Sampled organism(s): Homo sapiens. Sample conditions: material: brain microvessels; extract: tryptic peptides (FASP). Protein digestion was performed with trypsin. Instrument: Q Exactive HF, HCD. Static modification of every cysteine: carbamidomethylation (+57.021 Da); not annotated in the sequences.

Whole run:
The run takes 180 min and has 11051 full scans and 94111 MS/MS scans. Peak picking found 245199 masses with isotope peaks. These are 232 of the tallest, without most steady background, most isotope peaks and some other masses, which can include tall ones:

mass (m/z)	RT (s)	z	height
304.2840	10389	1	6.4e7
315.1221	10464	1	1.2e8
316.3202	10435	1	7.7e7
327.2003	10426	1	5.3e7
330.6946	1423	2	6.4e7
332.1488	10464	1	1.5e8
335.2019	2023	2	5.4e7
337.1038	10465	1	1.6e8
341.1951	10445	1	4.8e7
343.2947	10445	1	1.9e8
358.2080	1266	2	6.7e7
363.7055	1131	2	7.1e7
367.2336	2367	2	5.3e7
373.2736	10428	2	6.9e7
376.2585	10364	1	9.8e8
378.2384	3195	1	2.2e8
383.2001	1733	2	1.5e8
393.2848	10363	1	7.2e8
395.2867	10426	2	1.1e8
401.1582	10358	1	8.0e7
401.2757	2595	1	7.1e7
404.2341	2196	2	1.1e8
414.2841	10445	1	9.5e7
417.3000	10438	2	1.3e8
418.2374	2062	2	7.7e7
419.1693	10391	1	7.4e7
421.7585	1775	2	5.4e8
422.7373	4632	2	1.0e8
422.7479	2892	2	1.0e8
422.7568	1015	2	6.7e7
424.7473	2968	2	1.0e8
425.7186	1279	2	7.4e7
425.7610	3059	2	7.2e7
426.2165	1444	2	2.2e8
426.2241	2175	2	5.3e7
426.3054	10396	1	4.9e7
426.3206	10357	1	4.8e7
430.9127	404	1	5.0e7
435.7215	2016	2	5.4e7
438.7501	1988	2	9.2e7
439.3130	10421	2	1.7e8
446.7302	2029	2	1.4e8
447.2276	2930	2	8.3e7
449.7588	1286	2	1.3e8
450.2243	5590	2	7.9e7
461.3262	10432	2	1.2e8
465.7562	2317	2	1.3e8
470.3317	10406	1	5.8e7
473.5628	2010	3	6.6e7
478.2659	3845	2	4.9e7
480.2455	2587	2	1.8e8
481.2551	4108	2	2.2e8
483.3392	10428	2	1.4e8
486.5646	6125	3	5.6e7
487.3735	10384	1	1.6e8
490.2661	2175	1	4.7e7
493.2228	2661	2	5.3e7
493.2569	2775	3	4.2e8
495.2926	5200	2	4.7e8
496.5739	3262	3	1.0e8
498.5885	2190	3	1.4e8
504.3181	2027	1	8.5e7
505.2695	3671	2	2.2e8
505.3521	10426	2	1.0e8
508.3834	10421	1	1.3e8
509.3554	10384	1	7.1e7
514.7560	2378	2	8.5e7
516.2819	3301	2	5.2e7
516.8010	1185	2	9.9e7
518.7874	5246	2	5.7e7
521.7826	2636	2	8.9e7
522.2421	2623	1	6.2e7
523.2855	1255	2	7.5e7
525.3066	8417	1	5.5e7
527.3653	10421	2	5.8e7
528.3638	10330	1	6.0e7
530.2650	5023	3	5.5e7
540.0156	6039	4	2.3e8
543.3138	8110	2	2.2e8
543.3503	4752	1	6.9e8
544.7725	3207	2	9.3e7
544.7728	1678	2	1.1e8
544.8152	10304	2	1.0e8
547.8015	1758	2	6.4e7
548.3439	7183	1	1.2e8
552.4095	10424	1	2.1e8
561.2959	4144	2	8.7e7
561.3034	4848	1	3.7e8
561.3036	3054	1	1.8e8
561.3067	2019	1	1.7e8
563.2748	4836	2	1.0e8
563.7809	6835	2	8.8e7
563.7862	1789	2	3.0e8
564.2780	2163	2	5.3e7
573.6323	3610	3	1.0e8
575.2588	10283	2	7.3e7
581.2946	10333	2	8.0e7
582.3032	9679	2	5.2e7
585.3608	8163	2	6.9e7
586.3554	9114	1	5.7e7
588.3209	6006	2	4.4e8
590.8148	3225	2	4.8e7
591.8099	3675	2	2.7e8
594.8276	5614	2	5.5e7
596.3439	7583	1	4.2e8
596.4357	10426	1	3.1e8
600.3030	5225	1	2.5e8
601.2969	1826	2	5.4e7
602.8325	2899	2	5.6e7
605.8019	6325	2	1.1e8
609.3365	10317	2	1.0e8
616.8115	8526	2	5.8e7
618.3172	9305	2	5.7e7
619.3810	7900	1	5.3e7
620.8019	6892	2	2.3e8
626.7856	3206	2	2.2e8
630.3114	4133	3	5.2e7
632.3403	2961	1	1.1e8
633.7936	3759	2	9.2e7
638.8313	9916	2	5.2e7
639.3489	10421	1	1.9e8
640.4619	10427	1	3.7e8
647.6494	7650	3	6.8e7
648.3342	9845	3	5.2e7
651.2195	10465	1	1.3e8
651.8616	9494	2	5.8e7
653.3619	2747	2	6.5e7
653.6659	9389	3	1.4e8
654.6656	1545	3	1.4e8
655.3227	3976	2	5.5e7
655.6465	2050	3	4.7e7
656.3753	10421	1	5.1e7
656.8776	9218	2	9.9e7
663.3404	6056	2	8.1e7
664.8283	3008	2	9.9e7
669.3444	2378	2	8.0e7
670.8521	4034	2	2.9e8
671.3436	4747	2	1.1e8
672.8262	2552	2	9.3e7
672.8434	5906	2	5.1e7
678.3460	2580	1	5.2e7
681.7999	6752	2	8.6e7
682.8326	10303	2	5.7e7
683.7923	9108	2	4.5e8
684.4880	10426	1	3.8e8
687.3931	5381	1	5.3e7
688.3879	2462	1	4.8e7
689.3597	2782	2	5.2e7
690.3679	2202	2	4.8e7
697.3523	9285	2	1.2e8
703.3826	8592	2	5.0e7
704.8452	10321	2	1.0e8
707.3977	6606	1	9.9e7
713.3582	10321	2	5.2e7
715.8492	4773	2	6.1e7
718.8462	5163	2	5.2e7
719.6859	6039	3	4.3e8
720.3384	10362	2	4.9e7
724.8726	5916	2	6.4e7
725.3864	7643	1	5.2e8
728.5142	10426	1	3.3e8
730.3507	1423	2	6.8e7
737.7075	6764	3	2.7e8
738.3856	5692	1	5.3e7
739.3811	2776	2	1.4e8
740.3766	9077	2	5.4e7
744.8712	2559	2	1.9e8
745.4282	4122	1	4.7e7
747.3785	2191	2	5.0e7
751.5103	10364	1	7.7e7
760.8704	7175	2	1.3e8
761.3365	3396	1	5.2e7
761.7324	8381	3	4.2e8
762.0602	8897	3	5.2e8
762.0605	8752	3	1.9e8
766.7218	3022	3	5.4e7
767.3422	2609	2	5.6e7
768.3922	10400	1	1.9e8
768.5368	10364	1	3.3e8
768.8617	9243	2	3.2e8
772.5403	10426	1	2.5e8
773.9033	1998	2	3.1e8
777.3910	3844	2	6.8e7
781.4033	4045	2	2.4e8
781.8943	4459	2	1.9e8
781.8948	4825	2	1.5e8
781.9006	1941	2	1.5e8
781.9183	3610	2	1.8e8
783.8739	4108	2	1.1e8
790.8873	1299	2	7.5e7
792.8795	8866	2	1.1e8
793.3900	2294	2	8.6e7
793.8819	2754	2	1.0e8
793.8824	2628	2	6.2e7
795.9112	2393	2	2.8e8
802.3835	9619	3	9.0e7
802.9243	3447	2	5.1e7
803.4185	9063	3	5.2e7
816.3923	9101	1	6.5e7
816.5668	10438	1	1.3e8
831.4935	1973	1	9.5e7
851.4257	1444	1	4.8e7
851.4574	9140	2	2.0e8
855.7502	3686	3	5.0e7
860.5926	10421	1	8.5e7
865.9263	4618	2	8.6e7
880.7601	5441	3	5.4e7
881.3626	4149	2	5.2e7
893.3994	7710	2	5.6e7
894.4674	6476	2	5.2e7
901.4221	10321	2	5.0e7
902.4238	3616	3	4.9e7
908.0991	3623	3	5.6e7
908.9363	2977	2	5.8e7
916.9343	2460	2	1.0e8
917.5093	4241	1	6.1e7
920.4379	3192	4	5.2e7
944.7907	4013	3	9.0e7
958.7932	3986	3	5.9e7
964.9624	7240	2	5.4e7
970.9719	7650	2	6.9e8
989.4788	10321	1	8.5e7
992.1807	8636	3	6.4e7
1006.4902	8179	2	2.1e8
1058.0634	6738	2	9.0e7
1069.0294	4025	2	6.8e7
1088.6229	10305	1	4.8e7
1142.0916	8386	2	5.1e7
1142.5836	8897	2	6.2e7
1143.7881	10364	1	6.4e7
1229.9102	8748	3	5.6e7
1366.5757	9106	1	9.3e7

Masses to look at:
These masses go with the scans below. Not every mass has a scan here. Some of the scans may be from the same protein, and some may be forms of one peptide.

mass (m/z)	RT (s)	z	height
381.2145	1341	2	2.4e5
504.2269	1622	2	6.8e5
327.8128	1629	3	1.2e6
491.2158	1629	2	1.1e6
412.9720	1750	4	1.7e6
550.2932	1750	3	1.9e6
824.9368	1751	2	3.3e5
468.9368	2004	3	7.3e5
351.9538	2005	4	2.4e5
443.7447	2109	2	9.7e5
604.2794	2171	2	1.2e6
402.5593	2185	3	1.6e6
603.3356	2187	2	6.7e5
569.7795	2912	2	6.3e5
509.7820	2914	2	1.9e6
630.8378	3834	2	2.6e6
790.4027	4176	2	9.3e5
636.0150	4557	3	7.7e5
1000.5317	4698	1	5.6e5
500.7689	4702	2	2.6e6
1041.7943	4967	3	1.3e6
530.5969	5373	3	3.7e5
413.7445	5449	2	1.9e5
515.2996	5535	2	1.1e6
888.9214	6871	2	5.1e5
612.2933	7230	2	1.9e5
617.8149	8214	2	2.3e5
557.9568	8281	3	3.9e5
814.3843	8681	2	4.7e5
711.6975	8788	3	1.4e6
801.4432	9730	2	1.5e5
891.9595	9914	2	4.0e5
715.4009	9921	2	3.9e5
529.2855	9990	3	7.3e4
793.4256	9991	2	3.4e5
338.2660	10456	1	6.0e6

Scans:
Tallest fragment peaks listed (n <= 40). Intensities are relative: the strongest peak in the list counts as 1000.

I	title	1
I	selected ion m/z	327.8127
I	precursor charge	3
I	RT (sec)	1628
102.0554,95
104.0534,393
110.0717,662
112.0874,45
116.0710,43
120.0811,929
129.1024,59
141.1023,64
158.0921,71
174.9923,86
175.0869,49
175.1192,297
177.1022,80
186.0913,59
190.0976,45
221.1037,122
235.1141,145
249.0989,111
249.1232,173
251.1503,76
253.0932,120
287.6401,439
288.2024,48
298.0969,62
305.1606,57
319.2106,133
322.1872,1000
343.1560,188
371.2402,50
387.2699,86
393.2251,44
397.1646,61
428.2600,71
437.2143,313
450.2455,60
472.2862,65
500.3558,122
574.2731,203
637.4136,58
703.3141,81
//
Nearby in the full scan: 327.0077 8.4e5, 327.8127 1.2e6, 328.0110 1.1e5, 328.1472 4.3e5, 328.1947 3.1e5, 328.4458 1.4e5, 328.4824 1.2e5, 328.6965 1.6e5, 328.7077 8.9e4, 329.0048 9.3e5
Matched peaks:
ion	m/z
immonium E	102.0554
immonium M	104.0534
immonium H	110.0717
immonium R-NH3	112.0874
immonium F	120.0811
y1-NH3	158.0921
y1	175.1192
internal HD	253.0932
y4++	287.6401
y2-NH3	305.1606
y2	322.1872
y5-H2O++	343.1560
y3	437.2143
y4	574.2731
y5	703.3141
Proposed sequence: MFEHDFR
Match probability: 99%
Could also be: none in contention
From: Versican core protein (VCAN, P13611)

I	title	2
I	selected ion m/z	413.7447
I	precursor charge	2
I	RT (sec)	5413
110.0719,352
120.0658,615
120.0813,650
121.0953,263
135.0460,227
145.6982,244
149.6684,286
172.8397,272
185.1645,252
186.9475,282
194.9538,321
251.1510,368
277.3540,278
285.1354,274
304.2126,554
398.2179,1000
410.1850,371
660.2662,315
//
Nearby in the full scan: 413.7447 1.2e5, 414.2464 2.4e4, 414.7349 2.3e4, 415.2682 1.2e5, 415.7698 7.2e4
Matched peaks:
ion	m/z
immonium H	110.0719
y1	120.0658
immonium F	120.0813
b2	251.1510
internal HF	285.1354
b3	398.2179
Proposed sequence: IHFPLVT
Match probability: 80%
Could also be: other (20%)
From: Tubulin alpha-8 chain (TUBA8, Q9NY65), if the peptide is right

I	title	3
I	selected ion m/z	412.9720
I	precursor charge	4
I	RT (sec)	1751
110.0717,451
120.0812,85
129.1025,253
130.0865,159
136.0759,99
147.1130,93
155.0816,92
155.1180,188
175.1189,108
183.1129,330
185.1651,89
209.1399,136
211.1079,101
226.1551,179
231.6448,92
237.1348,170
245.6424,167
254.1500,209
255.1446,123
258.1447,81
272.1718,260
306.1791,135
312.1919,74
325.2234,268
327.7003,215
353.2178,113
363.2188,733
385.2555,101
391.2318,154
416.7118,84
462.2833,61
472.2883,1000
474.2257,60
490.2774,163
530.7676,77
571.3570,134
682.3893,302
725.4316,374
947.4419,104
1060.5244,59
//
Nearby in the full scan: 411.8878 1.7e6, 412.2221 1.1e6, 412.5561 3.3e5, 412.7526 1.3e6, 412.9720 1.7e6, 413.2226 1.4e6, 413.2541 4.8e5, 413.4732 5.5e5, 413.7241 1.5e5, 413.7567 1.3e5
Matched peaks:
ion	m/z
immonium H	110.0717
y1-H2O	129.1025
y1-NH3	130.0865
y1	147.1130
b2	155.0816
a3	226.1551
b5++	245.6424
b3	254.1500
y2-H2O	258.1447
a4	325.2234
b4	353.2178
y7++	416.7118
a5	462.2833
y8++	474.2257
b5	490.2774
y9++	530.7676
y8	947.4419
y9	1060.5244
Proposed sequence: PGVVHVIDVDRGEEK
Match probability: 99%
Could also be: none in contention
From: Aquaporin-4 (AQP4, P55087)

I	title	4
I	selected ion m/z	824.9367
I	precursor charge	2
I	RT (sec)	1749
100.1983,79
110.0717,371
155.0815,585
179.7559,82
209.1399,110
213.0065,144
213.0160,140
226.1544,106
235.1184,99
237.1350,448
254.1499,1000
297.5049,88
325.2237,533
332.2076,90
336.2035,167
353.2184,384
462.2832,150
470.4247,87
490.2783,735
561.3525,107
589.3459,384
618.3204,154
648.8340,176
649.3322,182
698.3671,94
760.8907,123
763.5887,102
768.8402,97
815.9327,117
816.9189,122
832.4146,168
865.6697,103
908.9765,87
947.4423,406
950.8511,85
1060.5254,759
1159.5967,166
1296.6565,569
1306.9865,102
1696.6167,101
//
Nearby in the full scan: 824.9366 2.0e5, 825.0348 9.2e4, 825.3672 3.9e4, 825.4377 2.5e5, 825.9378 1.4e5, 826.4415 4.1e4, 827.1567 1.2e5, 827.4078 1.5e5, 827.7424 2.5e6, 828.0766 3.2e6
Same neutral mass as scan 3, in a different charge state and at about the same time. The peaks in common include scan 3's b2, b3, b4, b5, y8 and y9.
Matched peaks:
ion	m/z
immonium H	110.0717
b2	155.0815
internal VH-CO	209.1399
a3	226.1544
internal VH	237.1350
b3	254.1499
a4	325.2237
internal VVH	336.2035
b4	353.2184
a5	462.2832
b5	490.2783
a6	561.3525
b6	589.3459
y5	618.3204
y11++	648.8340
y11++ M+1	649.3322
y12++	698.3671
prec-H2O++	815.9327
y7	832.4146
y8	947.4423
y9	1060.5254
y10	1159.5967
y11	1296.6565
Proposed sequence: PGVVHVIDVDRGEEK
Match probability: 99%
Could also be: none in contention
From: Aquaporin-4 (AQP4, P55087)

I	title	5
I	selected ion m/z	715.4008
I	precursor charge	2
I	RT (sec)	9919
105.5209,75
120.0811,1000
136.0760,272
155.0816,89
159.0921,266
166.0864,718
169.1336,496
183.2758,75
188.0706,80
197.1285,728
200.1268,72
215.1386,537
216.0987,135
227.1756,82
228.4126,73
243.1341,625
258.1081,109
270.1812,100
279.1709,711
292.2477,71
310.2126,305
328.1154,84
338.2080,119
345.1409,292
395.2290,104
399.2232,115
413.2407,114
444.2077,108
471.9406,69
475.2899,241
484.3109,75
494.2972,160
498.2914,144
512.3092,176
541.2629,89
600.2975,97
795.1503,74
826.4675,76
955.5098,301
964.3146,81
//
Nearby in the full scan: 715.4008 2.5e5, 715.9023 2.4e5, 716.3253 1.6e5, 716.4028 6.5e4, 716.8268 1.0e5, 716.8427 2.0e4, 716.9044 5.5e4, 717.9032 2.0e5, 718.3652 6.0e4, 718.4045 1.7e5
Matched peaks:
ion	m/z
immonium F	120.0811
y1	166.0864
internal PV-CO	169.1336
internal PV	197.1285
a2	215.1386
internal SQ	216.0987
internal II	227.1756
b2	243.1341
internal QE	258.1081
internal IGV	270.1812
y2	279.1709
internal PVL	310.2126
b3-H2O	338.2080
internal SQE	345.1409
b4-H2O	395.2290
b4	413.2407
internal VSQE	444.2077
y4	475.2899
a5	484.3109
b5-H2O	494.2972
b5	512.3092
b8	826.4675
b9	955.5098
Proposed sequence: EIIGVVSQEPVLF
Match probability: 99%
Could also be: none in contention
From: ATP-dependent translocase ABCB1 (ABCB1, P08183) (or a close relative)

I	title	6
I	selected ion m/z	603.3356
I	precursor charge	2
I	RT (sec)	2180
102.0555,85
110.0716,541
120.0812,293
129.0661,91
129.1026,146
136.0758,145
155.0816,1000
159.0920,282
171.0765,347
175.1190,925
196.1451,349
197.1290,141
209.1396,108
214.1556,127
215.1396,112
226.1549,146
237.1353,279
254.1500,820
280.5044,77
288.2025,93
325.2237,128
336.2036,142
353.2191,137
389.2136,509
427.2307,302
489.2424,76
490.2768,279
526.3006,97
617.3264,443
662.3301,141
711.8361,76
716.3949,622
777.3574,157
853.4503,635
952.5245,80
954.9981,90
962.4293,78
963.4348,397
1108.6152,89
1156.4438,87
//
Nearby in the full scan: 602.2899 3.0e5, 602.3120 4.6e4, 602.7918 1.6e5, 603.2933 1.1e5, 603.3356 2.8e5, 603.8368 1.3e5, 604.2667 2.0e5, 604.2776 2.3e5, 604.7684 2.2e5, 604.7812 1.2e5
Compared with scan 4, the neutral mass is about 443.20 Da lighter. Shared peaks include scan 4's b2, b3, b4 and b5. Shifted by that mass: that scan's y5 to 175.1190 (y1 here), y7 to 389.2136 (y3 here), y9 to 617.3264 (y5 here), y10 to 716.3949 (y6 here), y11 to 853.4503 (y7 here).
Matched peaks:
ion	m/z
immonium H	110.0716
b2	155.0816
y1	175.1190
internal VH-CO	209.1396
a3	226.1549
internal VH	237.1353
b3	254.1500
a4	325.2237
internal VVH	336.2036
b4	353.2191
y3	389.2136
y7++	427.2307
b5	490.2768
y9++	526.3006
y5	617.3264
y6	716.3949
y7	853.4503
y8	952.5245
y10	1108.6152
Proposed sequence: PGVVHVIDVDR
Match probability: 99%
Could also be: none in contention
From: Aquaporin-4 (AQP4, P55087)

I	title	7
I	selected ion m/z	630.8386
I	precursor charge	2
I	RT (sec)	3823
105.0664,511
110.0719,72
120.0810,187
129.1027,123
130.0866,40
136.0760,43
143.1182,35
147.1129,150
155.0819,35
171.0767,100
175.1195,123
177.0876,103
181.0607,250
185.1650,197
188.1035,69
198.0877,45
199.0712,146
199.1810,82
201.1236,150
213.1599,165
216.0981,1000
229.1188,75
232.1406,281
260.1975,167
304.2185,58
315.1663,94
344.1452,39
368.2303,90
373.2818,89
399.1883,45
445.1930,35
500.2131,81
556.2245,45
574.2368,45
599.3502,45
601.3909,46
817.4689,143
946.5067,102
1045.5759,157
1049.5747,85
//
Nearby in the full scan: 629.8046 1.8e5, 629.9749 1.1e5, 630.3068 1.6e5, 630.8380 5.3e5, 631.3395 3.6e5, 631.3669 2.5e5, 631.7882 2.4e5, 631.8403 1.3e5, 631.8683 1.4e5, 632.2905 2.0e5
Matched peaks:
ion	m/z
y1-H2O	129.1027
y1-NH3	130.0866
y1	147.1129
a2	188.1035
b2-H2O	198.0877
b2-NH3	199.0712
internal VE-CO	201.1236
b2	216.0981
internal VE	229.1188
y2	260.1975
b3	315.1663
internal DDL	344.1452
y3	373.2818
internal VETD	445.1930
y5	601.3909
y7	817.4689
y8	946.5067
y9	1045.5759
Proposed sequence: SQVETDDLILK
Match probability: 99%
Could also be: none in contention
From: Aquaporin-4 (AQP4, P55087)

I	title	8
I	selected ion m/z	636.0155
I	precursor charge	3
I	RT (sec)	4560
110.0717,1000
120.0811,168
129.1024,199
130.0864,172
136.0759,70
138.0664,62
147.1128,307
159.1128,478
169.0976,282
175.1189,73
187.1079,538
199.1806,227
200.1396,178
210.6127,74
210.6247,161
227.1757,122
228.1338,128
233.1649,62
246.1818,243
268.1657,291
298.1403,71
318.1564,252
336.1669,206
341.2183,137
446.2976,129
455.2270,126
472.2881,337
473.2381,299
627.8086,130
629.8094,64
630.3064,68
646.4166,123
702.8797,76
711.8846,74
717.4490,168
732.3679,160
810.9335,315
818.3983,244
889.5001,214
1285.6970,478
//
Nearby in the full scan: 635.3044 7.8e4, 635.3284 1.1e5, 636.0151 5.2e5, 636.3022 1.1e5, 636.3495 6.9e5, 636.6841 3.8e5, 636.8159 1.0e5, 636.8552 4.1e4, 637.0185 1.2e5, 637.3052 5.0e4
Matched peaks:
ion	m/z
immonium H	110.0717
y1-H2O	129.1024
y1-NH3	130.0864
y1	147.1128
a2	159.1128
b2-H2O	169.0976
b2	187.1079
internal AVG	228.1338
y2	246.1818
b3-H2O	268.1657
internal PEA	298.1403
internal PTH-H2O	318.1564
internal PTH	336.1669
y4	446.2976
y6	646.4166
y14-H2O++	702.8797
y14++	711.8846
y7	717.4490
y16++	810.9335
y9	889.5001
y13	1285.6970
Proposed sequence: VSVPTHPEAVGDASLTVVK
Match probability: 99%
Could also be: none in contention
From: Versican core protein (VCAN, P13611)

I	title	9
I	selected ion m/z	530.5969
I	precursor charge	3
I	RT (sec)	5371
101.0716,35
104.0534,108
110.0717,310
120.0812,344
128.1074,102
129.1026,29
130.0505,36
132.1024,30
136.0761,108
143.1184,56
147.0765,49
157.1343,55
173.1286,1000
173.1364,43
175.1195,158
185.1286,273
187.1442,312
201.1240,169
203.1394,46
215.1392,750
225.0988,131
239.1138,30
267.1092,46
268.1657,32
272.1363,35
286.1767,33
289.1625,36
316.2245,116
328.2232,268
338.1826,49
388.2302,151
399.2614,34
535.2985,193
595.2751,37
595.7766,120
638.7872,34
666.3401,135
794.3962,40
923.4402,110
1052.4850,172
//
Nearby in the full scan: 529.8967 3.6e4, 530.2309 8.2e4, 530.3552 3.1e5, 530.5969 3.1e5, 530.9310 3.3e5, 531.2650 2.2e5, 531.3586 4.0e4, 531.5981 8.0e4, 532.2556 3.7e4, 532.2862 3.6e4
Matched peaks:
ion	m/z
immonium Q	101.0716
immonium M	104.0534
immonium H	110.0717
immonium F	120.0812
a2	173.1286
y1	175.1195
b2	201.1240
internal SH	225.0988
internal HE-CO	239.1138
internal HE	267.1092
y2-NH3	272.1363
y2	289.1625
internal LSH	338.1826
y3	388.2302
y4	535.2985
y9++	595.2751
y10++	638.7872
y5	666.3401
y6	794.3962
y7	923.4402
y8	1052.4850
Proposed sequence: SILSHEEQMFVNR
Match probability: 99%
Could also be: none in contention
From: Versican core protein (VCAN, P13611)

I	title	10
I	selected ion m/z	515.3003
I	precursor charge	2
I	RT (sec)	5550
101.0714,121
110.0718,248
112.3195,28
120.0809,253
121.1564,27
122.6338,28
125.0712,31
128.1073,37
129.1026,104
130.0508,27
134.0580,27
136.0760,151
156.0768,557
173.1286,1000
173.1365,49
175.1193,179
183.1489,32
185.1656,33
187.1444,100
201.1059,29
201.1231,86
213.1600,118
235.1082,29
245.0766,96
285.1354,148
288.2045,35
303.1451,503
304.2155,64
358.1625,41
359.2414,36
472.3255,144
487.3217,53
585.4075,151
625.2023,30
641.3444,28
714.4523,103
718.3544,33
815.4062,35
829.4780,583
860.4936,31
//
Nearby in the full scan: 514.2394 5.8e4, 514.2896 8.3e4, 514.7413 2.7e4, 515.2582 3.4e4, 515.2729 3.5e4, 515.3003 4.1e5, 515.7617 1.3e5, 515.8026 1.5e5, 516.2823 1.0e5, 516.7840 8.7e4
Matched peaks:
ion	m/z
a2	173.1286
y1	175.1193
b2	201.1231
internal DE	245.0766
y2	288.2045
internal DEL	358.1625
y3	359.2414
y4	472.3255
y5	585.4075
y6	714.4523
y7	829.4780
Proposed sequence: TVDELLAIR
Match probability: 99%
Could also be: none in contention
From: Lysosome-associated membrane glycoprotein 2 (LAMP2, P13473)

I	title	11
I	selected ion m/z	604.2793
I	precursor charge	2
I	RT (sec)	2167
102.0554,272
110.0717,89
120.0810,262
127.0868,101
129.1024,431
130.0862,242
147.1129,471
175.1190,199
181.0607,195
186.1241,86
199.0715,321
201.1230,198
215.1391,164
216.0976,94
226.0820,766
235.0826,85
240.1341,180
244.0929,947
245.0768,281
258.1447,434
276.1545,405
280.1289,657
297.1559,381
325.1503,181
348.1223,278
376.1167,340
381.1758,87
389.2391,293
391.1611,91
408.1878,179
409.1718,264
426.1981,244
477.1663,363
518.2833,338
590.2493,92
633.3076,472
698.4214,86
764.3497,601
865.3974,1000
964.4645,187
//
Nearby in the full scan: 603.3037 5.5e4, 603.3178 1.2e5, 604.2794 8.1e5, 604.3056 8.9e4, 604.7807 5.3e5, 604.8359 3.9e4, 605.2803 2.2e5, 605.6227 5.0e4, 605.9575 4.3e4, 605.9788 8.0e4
Matched peaks:
ion	m/z
a1	102.0554
y1-H2O	129.1024
y1-NH3	130.0862
y1	147.1129
internal VT	201.1230
a2	216.0976
b2-H2O	226.0820
b2	244.0929
internal DE	245.0768
y2-H2O	258.1447
y2	276.1545
b3-H2O	325.1503
internal TMD	348.1223
internal MDE	376.1167
y3	389.2391
b4-H2O	426.1981
internal TMDE	477.1663
y4	518.2833
y5	633.3076
y6	764.3497
y7	865.3974
y8	964.4645
Proposed sequence: ENVTMDEIEK
Match probability: 99%
Could also be: none in contention
From: ATP-dependent translocase ABCB1 (ABCB1, P08183)

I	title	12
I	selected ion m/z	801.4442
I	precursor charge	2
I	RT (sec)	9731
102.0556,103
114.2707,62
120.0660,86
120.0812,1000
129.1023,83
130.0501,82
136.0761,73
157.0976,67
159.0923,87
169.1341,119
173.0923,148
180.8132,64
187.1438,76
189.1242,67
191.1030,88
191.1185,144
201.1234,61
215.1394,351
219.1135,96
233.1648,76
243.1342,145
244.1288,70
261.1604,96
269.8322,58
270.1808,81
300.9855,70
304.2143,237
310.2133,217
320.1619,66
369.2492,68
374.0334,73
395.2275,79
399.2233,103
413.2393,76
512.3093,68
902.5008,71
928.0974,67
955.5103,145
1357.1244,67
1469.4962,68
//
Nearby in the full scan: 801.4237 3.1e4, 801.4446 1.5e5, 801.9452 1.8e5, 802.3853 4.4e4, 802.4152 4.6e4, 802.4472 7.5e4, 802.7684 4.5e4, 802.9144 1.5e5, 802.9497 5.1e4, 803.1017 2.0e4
Against scan 5, the neutral mass is about 172.09 Da heavier. Shared peaks include scan 5's b2, b4, b5 and b9.
Matched peaks:
ion	m/z
a1	102.0556
y1	120.0660
immonium F	120.0812
internal GV-CO	129.1023
internal GV	157.0976
y2-H2O	173.0923
y2	191.1030
internal FA-CO	191.1185
a2	215.1394
internal FA	219.1135
internal LF-CO	233.1648
b2	243.1342
internal LF	261.1604
internal IGV	270.1808
internal PVL	310.2133
y3-H2O	320.1619
internal IGVV	369.2492
b4-H2O	395.2275
b4	413.2393
b5	512.3093
b9	955.5103
Proposed sequence: EIIGVVSQEPVLFAT
Match probability: 90%
Could also be: none in contention
From: ATP-dependent translocase ABCB1 (ABCB1, P08183)

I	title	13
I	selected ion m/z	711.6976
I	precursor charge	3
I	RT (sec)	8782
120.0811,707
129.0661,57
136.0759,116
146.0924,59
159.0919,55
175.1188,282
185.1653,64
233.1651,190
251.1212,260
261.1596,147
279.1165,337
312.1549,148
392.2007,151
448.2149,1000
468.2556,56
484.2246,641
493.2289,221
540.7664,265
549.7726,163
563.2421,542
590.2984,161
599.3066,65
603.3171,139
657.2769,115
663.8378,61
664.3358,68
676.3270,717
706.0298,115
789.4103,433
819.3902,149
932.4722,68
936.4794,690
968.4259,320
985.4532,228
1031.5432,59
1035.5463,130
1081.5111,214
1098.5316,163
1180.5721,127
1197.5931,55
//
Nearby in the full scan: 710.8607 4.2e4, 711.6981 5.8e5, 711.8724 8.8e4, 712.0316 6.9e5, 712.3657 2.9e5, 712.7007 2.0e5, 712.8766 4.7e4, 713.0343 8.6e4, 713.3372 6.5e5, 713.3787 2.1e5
Matched peaks:
ion	m/z
immonium F	120.0811
y1	175.1188
b8-H2O++	484.2246
b8++	493.2289
b9-H2O++	540.7664
b9++	549.7726
b10-H2O++	590.2984
b10++	599.3066
prec-NH3+++	706.0298
b13-NH3++	789.4103
y7	936.4794
b8-NH3	968.4259
b8	985.4532
y8	1035.5463
b9-NH3	1081.5111
b9	1098.5316
b10-NH3	1180.5721
b10	1197.5931
Proposed sequence: IHRSDPQLIVQLRFCGR + a calcium ion in place of two protons (+37.947 Da) (site open)
Match probability: 40%
Could also be: other (60%)
From: Tumor necrosis factor receptor type 1-associated DEATH domain protein (TRADD, Q15628), if the peptide is right

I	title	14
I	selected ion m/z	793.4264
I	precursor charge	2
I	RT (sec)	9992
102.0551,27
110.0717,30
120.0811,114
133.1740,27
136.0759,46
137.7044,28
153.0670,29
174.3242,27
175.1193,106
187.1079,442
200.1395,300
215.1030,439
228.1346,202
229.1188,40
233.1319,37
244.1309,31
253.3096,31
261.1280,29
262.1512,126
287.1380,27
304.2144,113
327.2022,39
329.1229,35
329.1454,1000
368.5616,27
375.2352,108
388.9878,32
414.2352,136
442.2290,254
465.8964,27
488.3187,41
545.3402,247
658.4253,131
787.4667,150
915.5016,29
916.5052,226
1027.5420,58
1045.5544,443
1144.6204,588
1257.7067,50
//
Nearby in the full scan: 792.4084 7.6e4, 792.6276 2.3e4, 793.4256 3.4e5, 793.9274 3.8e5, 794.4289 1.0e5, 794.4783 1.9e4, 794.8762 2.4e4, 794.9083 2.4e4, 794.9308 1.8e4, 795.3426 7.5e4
Matched peaks:
ion	m/z
immonium E	102.0551
y1	175.1193
a2	187.1079
internal NI-CO	200.1395
b2	215.1030
internal NI	228.1346
internal VE	229.1188
y2	262.1512
internal VNI	327.2022
b3	329.1454
y3	375.2352
a4	414.2352
b4	442.2290
y4	488.3187
y5	545.3402
y6	658.4253
y7	787.4667
y8	916.5052
y9-H2O	1027.5420
y9	1045.5544
y10	1144.6204
y11	1257.7067
Proposed sequence: DVNIVEEELGIISR
Match probability: 99%
Could also be: none in contention
From: Kinesin-like protein KIF21A (KIF21A, Q7Z4S6)

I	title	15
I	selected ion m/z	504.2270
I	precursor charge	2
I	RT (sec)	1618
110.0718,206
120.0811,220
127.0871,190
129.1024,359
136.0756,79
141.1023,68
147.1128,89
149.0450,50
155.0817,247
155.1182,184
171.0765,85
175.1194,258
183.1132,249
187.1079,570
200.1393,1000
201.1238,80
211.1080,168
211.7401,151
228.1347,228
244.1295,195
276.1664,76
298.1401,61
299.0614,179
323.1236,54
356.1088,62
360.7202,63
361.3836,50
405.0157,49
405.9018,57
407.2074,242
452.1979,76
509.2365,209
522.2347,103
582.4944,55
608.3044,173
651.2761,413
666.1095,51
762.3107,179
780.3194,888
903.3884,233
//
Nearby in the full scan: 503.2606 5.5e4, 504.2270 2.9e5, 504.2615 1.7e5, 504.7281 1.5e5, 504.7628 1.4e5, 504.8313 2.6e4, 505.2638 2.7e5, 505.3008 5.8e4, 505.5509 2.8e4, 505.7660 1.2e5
Matched peaks:
ion	m/z
y1	175.1194
a2	200.1393
b2-NH3	211.1080
b2	228.1347
y2	276.1664
y3	407.2074
y4	522.2347
y5	651.2761
y6-H2O	762.3107
y6	780.3194
Proposed sequence: NLEEDMTR
Match probability: 99%
Could also be: none in contention
From: ATP-dependent translocase ABCB1 (ABCB1, P08183)

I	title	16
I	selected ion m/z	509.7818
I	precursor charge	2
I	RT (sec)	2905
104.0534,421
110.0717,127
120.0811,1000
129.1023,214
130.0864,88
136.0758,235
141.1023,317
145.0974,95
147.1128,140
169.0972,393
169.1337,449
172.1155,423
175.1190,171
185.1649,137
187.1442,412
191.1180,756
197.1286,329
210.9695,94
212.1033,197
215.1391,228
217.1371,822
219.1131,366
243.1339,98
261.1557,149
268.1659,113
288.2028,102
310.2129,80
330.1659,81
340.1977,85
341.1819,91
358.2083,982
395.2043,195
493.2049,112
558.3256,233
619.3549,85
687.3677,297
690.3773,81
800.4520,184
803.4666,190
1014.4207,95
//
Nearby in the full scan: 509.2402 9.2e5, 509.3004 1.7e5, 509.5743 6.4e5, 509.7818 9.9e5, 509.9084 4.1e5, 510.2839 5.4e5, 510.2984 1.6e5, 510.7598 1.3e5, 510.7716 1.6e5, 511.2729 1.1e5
Matched peaks:
ion	m/z
immonium F	120.0811
y1-H2O	129.1023
y1-NH3	130.0864
y1	147.1128
a2	191.1180
internal PN	212.1033
internal IE-CO	215.1391
b2	219.1131
internal IE	243.1339
y2	261.1557
internal IES	330.1659
y3-H2O	340.1977
y3-NH3	341.1819
y3	358.2083
y5	558.3256
y6	687.3677
y7	800.4520
Proposed sequence: AFIESLPNK
Match probability: 99%
Could also be: none in contention
From: ATP-dependent translocase ABCB1 (ABCB1, P08183)

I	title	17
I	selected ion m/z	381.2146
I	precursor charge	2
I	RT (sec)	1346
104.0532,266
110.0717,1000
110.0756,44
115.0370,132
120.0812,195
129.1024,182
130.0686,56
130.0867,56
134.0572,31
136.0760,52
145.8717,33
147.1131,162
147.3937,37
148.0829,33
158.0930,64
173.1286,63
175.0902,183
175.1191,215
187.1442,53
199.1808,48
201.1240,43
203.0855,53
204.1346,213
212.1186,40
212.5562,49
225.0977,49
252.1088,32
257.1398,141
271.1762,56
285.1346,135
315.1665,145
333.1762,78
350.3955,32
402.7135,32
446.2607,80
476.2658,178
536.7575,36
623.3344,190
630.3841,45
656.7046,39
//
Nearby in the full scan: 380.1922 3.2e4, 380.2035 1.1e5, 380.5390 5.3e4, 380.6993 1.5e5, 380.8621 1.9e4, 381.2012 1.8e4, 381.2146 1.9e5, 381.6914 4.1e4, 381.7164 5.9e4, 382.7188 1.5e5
Matched peaks:
ion	m/z
immonium M	104.0532
y1-H2O	129.1024
y1-NH3	130.0867
y1	147.1131
a2	175.0902
b2	203.0855
y2	204.1346
y3-H2O	315.1665
y3	333.1762
y4	446.2607
y6	630.3841
Proposed sequence: MAIIEGK
Match probability: 99%
Could also be: none in contention
From: Vascular endothelial growth factor receptor 1 (FLT1, P17948)

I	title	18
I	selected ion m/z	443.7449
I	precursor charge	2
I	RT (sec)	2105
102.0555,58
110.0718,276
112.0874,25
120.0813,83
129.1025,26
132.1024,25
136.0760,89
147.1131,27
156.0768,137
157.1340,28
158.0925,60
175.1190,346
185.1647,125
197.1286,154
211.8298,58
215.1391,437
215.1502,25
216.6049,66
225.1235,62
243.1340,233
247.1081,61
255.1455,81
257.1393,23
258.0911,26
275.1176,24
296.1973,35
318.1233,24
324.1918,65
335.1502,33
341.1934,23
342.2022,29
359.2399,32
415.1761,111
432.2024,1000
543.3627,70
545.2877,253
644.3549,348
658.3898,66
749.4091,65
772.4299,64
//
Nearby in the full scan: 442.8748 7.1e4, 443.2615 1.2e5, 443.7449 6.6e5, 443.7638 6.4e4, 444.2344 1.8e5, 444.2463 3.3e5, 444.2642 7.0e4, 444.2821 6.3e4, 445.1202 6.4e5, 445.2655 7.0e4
Matched peaks:
ion	m/z
a1	102.0555
immonium R-NH3	112.0874
y1-NH3	158.0925
y1	175.1190
a2	215.1391
b2-H2O	225.1235
b2	243.1340
internal PC	258.0911
y2-NH3	318.1233
b3-H2O	324.1918
y2	335.1502
b3	342.2022
y3-NH3	415.1761
y3	432.2024
y4	545.2877
y5	644.3549
Proposed sequence: ELVIPCR
Match probability: 99%
Could also be: none in contention
From: Vascular endothelial growth factor receptor 1 (FLT1, P17948)

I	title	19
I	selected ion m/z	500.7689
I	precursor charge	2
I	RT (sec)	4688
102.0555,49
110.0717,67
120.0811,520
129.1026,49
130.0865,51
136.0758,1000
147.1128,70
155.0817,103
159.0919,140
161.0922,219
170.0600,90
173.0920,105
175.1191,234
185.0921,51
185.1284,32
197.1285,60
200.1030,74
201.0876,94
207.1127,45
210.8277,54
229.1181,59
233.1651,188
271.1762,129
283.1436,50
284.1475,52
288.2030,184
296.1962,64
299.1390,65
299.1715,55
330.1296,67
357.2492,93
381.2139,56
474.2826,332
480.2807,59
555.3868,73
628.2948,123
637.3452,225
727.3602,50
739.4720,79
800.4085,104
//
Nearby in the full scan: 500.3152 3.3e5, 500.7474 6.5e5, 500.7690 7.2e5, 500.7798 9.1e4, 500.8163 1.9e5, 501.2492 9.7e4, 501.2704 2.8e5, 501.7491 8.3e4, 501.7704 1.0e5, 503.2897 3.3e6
Matched peaks:
ion	m/z
immonium E	102.0555
y2	161.0922
b3	200.1030
a4	271.1762
b4	299.1715
b7	628.2948
b8	727.3602
Proposed sequence: AGAVAEEVLAA
Match probability: 90%
Could also be: none in contention
From: ATP-dependent translocase ABCB1 (ABCB1, P08183)

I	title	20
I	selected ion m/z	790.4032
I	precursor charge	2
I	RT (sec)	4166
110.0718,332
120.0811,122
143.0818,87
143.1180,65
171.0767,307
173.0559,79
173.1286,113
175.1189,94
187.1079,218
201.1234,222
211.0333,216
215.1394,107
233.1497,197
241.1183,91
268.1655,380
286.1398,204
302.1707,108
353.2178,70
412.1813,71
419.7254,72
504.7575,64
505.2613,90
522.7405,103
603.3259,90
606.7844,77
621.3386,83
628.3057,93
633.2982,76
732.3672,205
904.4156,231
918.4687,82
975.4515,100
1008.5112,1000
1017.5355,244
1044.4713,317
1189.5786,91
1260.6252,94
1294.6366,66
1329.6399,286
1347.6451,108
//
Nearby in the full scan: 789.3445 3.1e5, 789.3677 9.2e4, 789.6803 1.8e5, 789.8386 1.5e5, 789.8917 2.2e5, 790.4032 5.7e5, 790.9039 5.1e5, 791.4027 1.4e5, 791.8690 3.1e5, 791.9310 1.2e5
Matched peaks:
ion	m/z
immonium H	110.0718
b2	187.1079
y2-H2O	215.1394
y2	233.1497
b3-H2O	268.1655
y3-H2O	302.1707
b6-H2O	603.3259
b6	621.3386
internal PTHPEA	633.2982
b9	918.4687
b10	1017.5355
b12	1189.5786
b13	1260.6252
y13	1294.6366
b14-H2O	1329.6399
b14	1347.6451
Proposed sequence: VSVPTHPEAVGDASLT
Match probability: 99%
Could also be: none in contention
From: Versican core protein (VCAN, P13611)

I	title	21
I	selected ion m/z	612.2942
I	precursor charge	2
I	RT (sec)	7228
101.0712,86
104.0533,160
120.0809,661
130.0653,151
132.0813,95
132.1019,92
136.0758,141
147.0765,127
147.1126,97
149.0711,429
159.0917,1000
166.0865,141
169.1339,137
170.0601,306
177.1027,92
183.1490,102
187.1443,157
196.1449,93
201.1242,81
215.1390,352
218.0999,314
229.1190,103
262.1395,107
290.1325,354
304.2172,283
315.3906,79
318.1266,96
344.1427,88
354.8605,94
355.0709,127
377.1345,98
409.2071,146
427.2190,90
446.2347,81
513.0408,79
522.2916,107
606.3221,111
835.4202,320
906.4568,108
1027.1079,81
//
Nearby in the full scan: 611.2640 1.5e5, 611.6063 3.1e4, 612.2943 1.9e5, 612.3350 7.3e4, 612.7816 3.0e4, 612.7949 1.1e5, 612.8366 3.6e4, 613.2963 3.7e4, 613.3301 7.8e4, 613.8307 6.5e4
Matched peaks:
ion	m/z
immonium M	104.0533
immonium F	120.0809
y1	147.1126
immonium W	159.0917
internal SI	201.1242
y2	262.1395
a2	290.1325
b2	318.1266
y3	409.2071
internal PESI	427.2190
y4	522.2916
y7	835.4202
y8	906.4568
Proposed sequence: WMAPESIFDK
Match probability: 99%
Could also be: none in contention
From: Vascular endothelial growth factor receptor 1 (FLT1, P17948) (or a close relative)

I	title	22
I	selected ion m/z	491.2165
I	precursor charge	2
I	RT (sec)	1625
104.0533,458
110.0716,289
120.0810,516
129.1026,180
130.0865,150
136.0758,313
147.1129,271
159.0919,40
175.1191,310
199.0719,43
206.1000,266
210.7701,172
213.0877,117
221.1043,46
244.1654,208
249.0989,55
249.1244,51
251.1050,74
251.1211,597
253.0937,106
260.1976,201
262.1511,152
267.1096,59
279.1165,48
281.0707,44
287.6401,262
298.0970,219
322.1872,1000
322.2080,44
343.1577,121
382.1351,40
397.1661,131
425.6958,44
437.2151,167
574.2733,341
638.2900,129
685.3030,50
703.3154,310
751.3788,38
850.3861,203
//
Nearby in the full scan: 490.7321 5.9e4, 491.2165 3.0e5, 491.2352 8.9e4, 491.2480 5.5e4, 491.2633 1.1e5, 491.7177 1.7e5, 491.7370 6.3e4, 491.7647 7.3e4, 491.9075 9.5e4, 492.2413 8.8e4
The same neutral mass as scan 1, at another charge and at about the same time. The peaks in common include scan 1's y1, y2, y3, y4, y4++ and y5.
Matched peaks:
ion	m/z
immonium M	104.0533
immonium H	110.0716
immonium F	120.0810
y1	175.1191
internal EH-H2O	249.0989
a2	251.1211
internal HD	253.0937
internal EH	267.1096
b2	279.1165
y4++	287.6401
y2	322.1872
y5-H2O++	343.1577
internal EHD	382.1351
y6++	425.6958
y3	437.2151
y4	574.2733
y5-H2O	685.3030
y5	703.3154
y6	850.3861
Proposed sequence: MFEHDFR
Match probability: 99%
Could also be: none in contention
From: Versican core protein (VCAN, P13611)

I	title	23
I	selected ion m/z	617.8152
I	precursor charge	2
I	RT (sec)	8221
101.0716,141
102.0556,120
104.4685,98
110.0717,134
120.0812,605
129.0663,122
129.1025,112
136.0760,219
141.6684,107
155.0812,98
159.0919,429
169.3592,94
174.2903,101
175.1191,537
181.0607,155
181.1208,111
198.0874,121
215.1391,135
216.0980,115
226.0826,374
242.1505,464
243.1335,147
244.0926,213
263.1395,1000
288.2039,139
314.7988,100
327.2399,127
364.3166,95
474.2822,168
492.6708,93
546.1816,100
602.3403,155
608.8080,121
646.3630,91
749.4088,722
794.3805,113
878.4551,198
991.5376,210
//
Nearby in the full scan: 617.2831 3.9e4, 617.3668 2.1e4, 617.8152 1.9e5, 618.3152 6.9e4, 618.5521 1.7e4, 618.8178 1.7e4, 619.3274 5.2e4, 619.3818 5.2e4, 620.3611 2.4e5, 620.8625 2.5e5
Matched peaks:
ion	m/z
a1	101.0716
immonium E	102.0556
immonium F	120.0812
immonium W	159.0919
y1	175.1191
internal LE-CO	215.1391
a2	216.0980
b2-H2O	226.0826
internal LE	243.1335
b2	244.0926
y2	288.2039
y3	474.2822
y4	602.3403
prec-H2O++	608.8080
y5	749.4088
y6	878.4551
y7	991.5376
Proposed sequence: QDLEFQWLR
Match probability: 99%
Could also be: none in contention
From: Cell surface glycoprotein MUC18 (MCAM, P43121)

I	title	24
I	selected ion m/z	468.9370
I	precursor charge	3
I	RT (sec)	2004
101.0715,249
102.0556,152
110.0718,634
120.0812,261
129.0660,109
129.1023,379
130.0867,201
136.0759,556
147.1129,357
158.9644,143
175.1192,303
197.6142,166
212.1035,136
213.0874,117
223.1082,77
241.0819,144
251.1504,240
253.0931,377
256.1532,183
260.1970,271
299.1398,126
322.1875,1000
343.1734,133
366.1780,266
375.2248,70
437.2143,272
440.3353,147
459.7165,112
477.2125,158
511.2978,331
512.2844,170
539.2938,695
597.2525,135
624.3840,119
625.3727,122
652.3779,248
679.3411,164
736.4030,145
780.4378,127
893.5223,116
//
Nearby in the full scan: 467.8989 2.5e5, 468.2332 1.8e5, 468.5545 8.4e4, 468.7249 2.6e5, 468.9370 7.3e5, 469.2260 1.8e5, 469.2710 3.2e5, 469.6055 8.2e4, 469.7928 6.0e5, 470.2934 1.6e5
Matched peaks:
ion	m/z
immonium Q	101.0715
a1	102.0556
immonium H	110.0718
y1-H2O	129.1023
y1-NH3	130.0867
y1	147.1129
b4-NH3++	212.1035
y2	260.1970
b3	343.1734
internal LHD	366.1780
y3	375.2248
a5	511.2978
y4	512.2844
b5	539.2938
a6	624.3840
y5	625.3727
b6	652.3779
y6-NH3	736.4030
b7	780.4378
b8	893.5223
Proposed sequence: ERGPVLQLHDLK
Match probability: 99%
Could also be: none in contention
From: Cell surface glycoprotein MUC18 (MCAM, P43121)

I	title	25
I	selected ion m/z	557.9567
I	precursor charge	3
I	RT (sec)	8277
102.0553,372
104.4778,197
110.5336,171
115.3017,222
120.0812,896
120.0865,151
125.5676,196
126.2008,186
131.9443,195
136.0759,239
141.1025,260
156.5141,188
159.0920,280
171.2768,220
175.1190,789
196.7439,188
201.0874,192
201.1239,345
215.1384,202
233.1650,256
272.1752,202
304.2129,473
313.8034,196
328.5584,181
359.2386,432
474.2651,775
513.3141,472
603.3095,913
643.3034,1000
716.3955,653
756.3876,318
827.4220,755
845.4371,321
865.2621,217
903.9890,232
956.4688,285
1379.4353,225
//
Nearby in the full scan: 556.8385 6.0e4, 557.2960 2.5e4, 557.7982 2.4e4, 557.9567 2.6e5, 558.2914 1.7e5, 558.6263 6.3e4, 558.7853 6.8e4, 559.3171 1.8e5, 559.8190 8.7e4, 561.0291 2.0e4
Matched peaks:
ion	m/z
immonium E	102.0553
y1	175.1190
internal AE	201.0874
y3	359.2386
y4	474.2651
y5	603.3095
b5	643.3034
y6	716.3955
b6	756.3876
b7	827.4220
y7	845.4371
b8	956.4688
Proposed sequence: LRDEELAELEDALR
Match probability: 99%
Could also be: none in contention
From: Tumor necrosis factor receptor type 1-associated DEATH domain protein (TRADD, Q15628)

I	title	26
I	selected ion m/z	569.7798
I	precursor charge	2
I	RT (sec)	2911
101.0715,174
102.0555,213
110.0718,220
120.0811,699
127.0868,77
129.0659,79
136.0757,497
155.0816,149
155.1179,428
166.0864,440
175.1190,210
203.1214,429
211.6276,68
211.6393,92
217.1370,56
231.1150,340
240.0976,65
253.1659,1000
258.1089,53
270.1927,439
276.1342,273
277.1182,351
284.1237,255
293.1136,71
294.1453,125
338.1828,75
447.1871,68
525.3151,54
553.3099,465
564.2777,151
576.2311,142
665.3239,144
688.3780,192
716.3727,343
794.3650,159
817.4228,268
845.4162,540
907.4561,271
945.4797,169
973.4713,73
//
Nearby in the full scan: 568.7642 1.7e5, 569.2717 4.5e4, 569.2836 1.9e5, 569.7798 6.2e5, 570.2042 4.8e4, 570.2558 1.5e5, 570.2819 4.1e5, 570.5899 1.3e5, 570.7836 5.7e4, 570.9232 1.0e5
Matched peaks:
ion	m/z
immonium Q	101.0715
immonium E	102.0555
immonium F	120.0811
internal PG-CO	127.0868
immonium Y	136.0757
internal PG	155.0816
y1	166.0864
internal EQ-H2O	240.0976
b2-NH3	253.1659
internal EQ	258.1089
b2	270.1927
y2-H2O	276.1342
y2-NH3	277.1182
internal PGE	284.1237
internal EY	293.1136
y2	294.1453
internal PGEY	447.1871
a5	525.3151
b5	553.3099
internal PGEYE	576.2311
a6	688.3780
b6	716.3727
a7	817.4228
b7	845.4162
a8	945.4797
b8	973.4713
Proposed sequence: IRPGEYEQF
Match probability: 99%
Could also be: none in contention
From: Band 4.1-like protein 1 (EPB41L1, Q9H4G0)

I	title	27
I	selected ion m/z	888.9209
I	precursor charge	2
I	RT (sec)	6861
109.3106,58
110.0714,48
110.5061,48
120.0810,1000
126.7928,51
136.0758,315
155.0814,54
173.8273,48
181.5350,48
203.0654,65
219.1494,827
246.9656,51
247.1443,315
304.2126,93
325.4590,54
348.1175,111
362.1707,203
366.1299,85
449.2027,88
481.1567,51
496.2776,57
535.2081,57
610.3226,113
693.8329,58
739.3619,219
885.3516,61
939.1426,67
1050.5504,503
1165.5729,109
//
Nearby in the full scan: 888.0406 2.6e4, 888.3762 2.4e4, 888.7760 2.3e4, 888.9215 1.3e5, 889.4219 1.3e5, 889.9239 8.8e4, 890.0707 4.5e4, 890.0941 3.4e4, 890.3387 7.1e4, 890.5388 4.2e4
Matched peaks:
ion	m/z
immonium F	120.0810
immonium Y	136.0758
internal DS	203.0654
a2	219.1494
b2	247.1443
internal DSY-H2O	348.1175
b3	362.1707
internal DSY	366.1299
b4	449.2027
internal DSYD	481.1567
y4	496.2776
y5	610.3226
y6	739.3619
y9	1050.5504
y10	1165.5729
Proposed sequence: FVDSYDPTIENTFTK
Match probability: 99%
Could also be: none in contention
From: GTP-binding protein Rheb (RHEB, Q15382)

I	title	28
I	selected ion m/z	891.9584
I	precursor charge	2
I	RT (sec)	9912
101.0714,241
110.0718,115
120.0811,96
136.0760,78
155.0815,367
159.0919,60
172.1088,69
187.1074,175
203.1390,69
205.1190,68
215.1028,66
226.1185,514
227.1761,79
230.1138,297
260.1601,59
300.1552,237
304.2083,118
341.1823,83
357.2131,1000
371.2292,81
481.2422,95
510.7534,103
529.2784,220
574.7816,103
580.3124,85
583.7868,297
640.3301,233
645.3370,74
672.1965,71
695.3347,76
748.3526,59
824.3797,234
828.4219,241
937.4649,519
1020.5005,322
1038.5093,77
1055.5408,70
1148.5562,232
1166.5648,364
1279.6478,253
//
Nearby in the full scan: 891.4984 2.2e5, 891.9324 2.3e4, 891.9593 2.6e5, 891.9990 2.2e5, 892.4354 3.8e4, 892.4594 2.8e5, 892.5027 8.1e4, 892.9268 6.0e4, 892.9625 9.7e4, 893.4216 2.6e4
Matched peaks:
ion	m/z
immonium Q	101.0714
immonium H	110.0718
y2-H2O	187.1074
y2	205.1190
internal VD	215.1028
internal II	227.1761
internal TQ	230.1138
internal IAD	300.1552
b4	481.2422
b9-H2O++	510.7534
b10-H2O++	574.7816
b5	580.3124
b10++	583.7868
b11++	640.3301
b6	695.3347
b7	824.3797
b8	937.4649
b9-H2O	1020.5005
b9	1038.5093
b10-H2O	1148.5562
b10	1166.5648
b11	1279.6478
Proposed sequence: ITHEVDELTQIIADVS
Match probability: 99%
Could also be: none in contention
From: DNA-directed RNA polymerase II subunit RPB9 (POLR2I, P36954)

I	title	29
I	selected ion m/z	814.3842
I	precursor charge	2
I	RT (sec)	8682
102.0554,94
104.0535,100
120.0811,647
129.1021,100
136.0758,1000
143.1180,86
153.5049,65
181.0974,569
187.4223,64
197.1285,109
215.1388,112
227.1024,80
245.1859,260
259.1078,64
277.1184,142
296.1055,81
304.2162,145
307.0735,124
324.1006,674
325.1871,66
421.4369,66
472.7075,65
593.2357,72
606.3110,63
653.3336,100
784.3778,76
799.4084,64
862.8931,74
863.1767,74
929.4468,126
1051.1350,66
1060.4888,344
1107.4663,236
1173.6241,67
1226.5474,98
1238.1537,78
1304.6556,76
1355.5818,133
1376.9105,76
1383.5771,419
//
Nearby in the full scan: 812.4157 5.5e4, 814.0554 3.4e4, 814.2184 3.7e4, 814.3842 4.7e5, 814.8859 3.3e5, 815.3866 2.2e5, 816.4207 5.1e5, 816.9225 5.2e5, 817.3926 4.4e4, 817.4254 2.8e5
Matched peaks:
ion	m/z
immonium E	102.0554
immonium M	104.0535
immonium F	120.0811
immonium Y	136.0758
internal PV	197.1285
y2	245.1859
internal FE-H2O	259.1078
internal FE	277.1184
a2	296.1055
b2	324.1006
internal PVQ	325.1871
b9	1107.4663
y10	1173.6241
y11	1304.6556
a11	1355.5818
b11	1383.5771
Proposed sequence: YCMGDRPVQFEIL
Match probability: 75%
Could also be: other (25%)
From: Double-strand break repair protein MRE11 (MRE11, P49959), if the peptide is right

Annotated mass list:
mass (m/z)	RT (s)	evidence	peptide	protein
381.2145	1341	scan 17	MAIIEGK	FLT1
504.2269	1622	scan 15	NLEEDMTR	ABCB1
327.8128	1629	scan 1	MFEHDFR	VCAN
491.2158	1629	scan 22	MFEHDFR	VCAN
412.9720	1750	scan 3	PGVVHVIDVDRGEEK	AQP4
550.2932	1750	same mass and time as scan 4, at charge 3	PGVVHVIDVDRGEEK	AQP4
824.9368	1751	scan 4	PGVVHVIDVDRGEEK	AQP4
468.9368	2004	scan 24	ERGPVLQLHDLK	MCAM
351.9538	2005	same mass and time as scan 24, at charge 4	ERGPVLQLHDLK	MCAM
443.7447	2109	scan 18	ELVIPCR	FLT1
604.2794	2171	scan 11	ENVTMDEIEK	ABCB1
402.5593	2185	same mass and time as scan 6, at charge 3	PGVVHVIDVDR	AQP4
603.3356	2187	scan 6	PGVVHVIDVDR	AQP4
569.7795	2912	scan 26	IRPGEYEQF	EPB41L1
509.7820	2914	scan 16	AFIESLPNK	ABCB1
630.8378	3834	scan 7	SQVETDDLILK	AQP4
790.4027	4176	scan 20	VSVPTHPEAVGDASLT	VCAN
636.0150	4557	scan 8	VSVPTHPEAVGDASLTVVK	VCAN
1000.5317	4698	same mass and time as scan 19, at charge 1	AGAVAEEVLAA	ABCB1
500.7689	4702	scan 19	AGAVAEEVLAA	ABCB1
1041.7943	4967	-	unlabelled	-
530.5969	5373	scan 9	SILSHEEQMFVNR	VCAN
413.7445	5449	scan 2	IHFPLVT (uncertain)	TUBA8, if the peptide is right
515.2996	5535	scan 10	TVDELLAIR	LAMP2
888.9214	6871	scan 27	FVDSYDPTIENTFTK	RHEB
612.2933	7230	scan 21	WMAPESIFDK	FLT1 (or a close relative)
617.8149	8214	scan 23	QDLEFQWLR	MCAM
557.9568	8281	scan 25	LRDEELAELEDALR	TRADD
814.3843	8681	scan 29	YCMGDRPVQFEIL (uncertain)	MRE11, if the peptide is right
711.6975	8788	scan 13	IHRSDPQLIVQLRFCGR with a calcium ion in place of two protons (+37.947 Da); the site is not settled (only a guess)	TRADD, if the peptide is right
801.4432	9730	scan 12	EIIGVVSQEPVLFAT	ABCB1
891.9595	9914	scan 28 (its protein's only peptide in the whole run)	ITHEVDELTQIIADVS	POLR2I (rests on one peptide)
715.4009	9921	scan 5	EIIGVVSQEPVLF	ABCB1 (or a close relative)
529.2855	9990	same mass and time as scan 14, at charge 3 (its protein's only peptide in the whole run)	DVNIVEEELGIISR	KIF21A (rests on one peptide)
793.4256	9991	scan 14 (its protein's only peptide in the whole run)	DVNIVEEELGIISR	KIF21A (rests on one peptide)
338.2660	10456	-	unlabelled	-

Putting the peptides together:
- Scans 1, 8, 9, 20 and 22: 4 peptides of Versican core protein (VCAN, P13611). These scans cover residues 101-119, 3206-3218 and 3232-3238 of its 3396 residues.
- Scans 3, 4, 6 and 7: 3 peptides of Aquaporin-4 (AQP4, P55087). These scans cover residues 285-310 of its 323 residues.
- Scans 5, 11, 12, 15, 16 and 19: 6 peptides of ATP-dependent translocase ABCB1 (ABCB1, P08183). These scans cover residues 106-113, 250-260, 468-482, 493-502 and 1156-1164 of its 1280 residues. 1 of the peptides could also come from a close relative.
- Scans 17, 18 and 21: 3 peptides of Vascular endothelial growth factor receptor 1 (FLT1, P17948). These scans cover residues 153-159, 509-515 and 1065-1074 of its 1338 residues. 1 of the peptides could also come from a close relative.
- Scans 23 and 24: 2 peptides of Cell surface glycoprotein MUC18 (MCAM, P43121). These scans cover residues 371-379 and 387-398 of its 646 residues.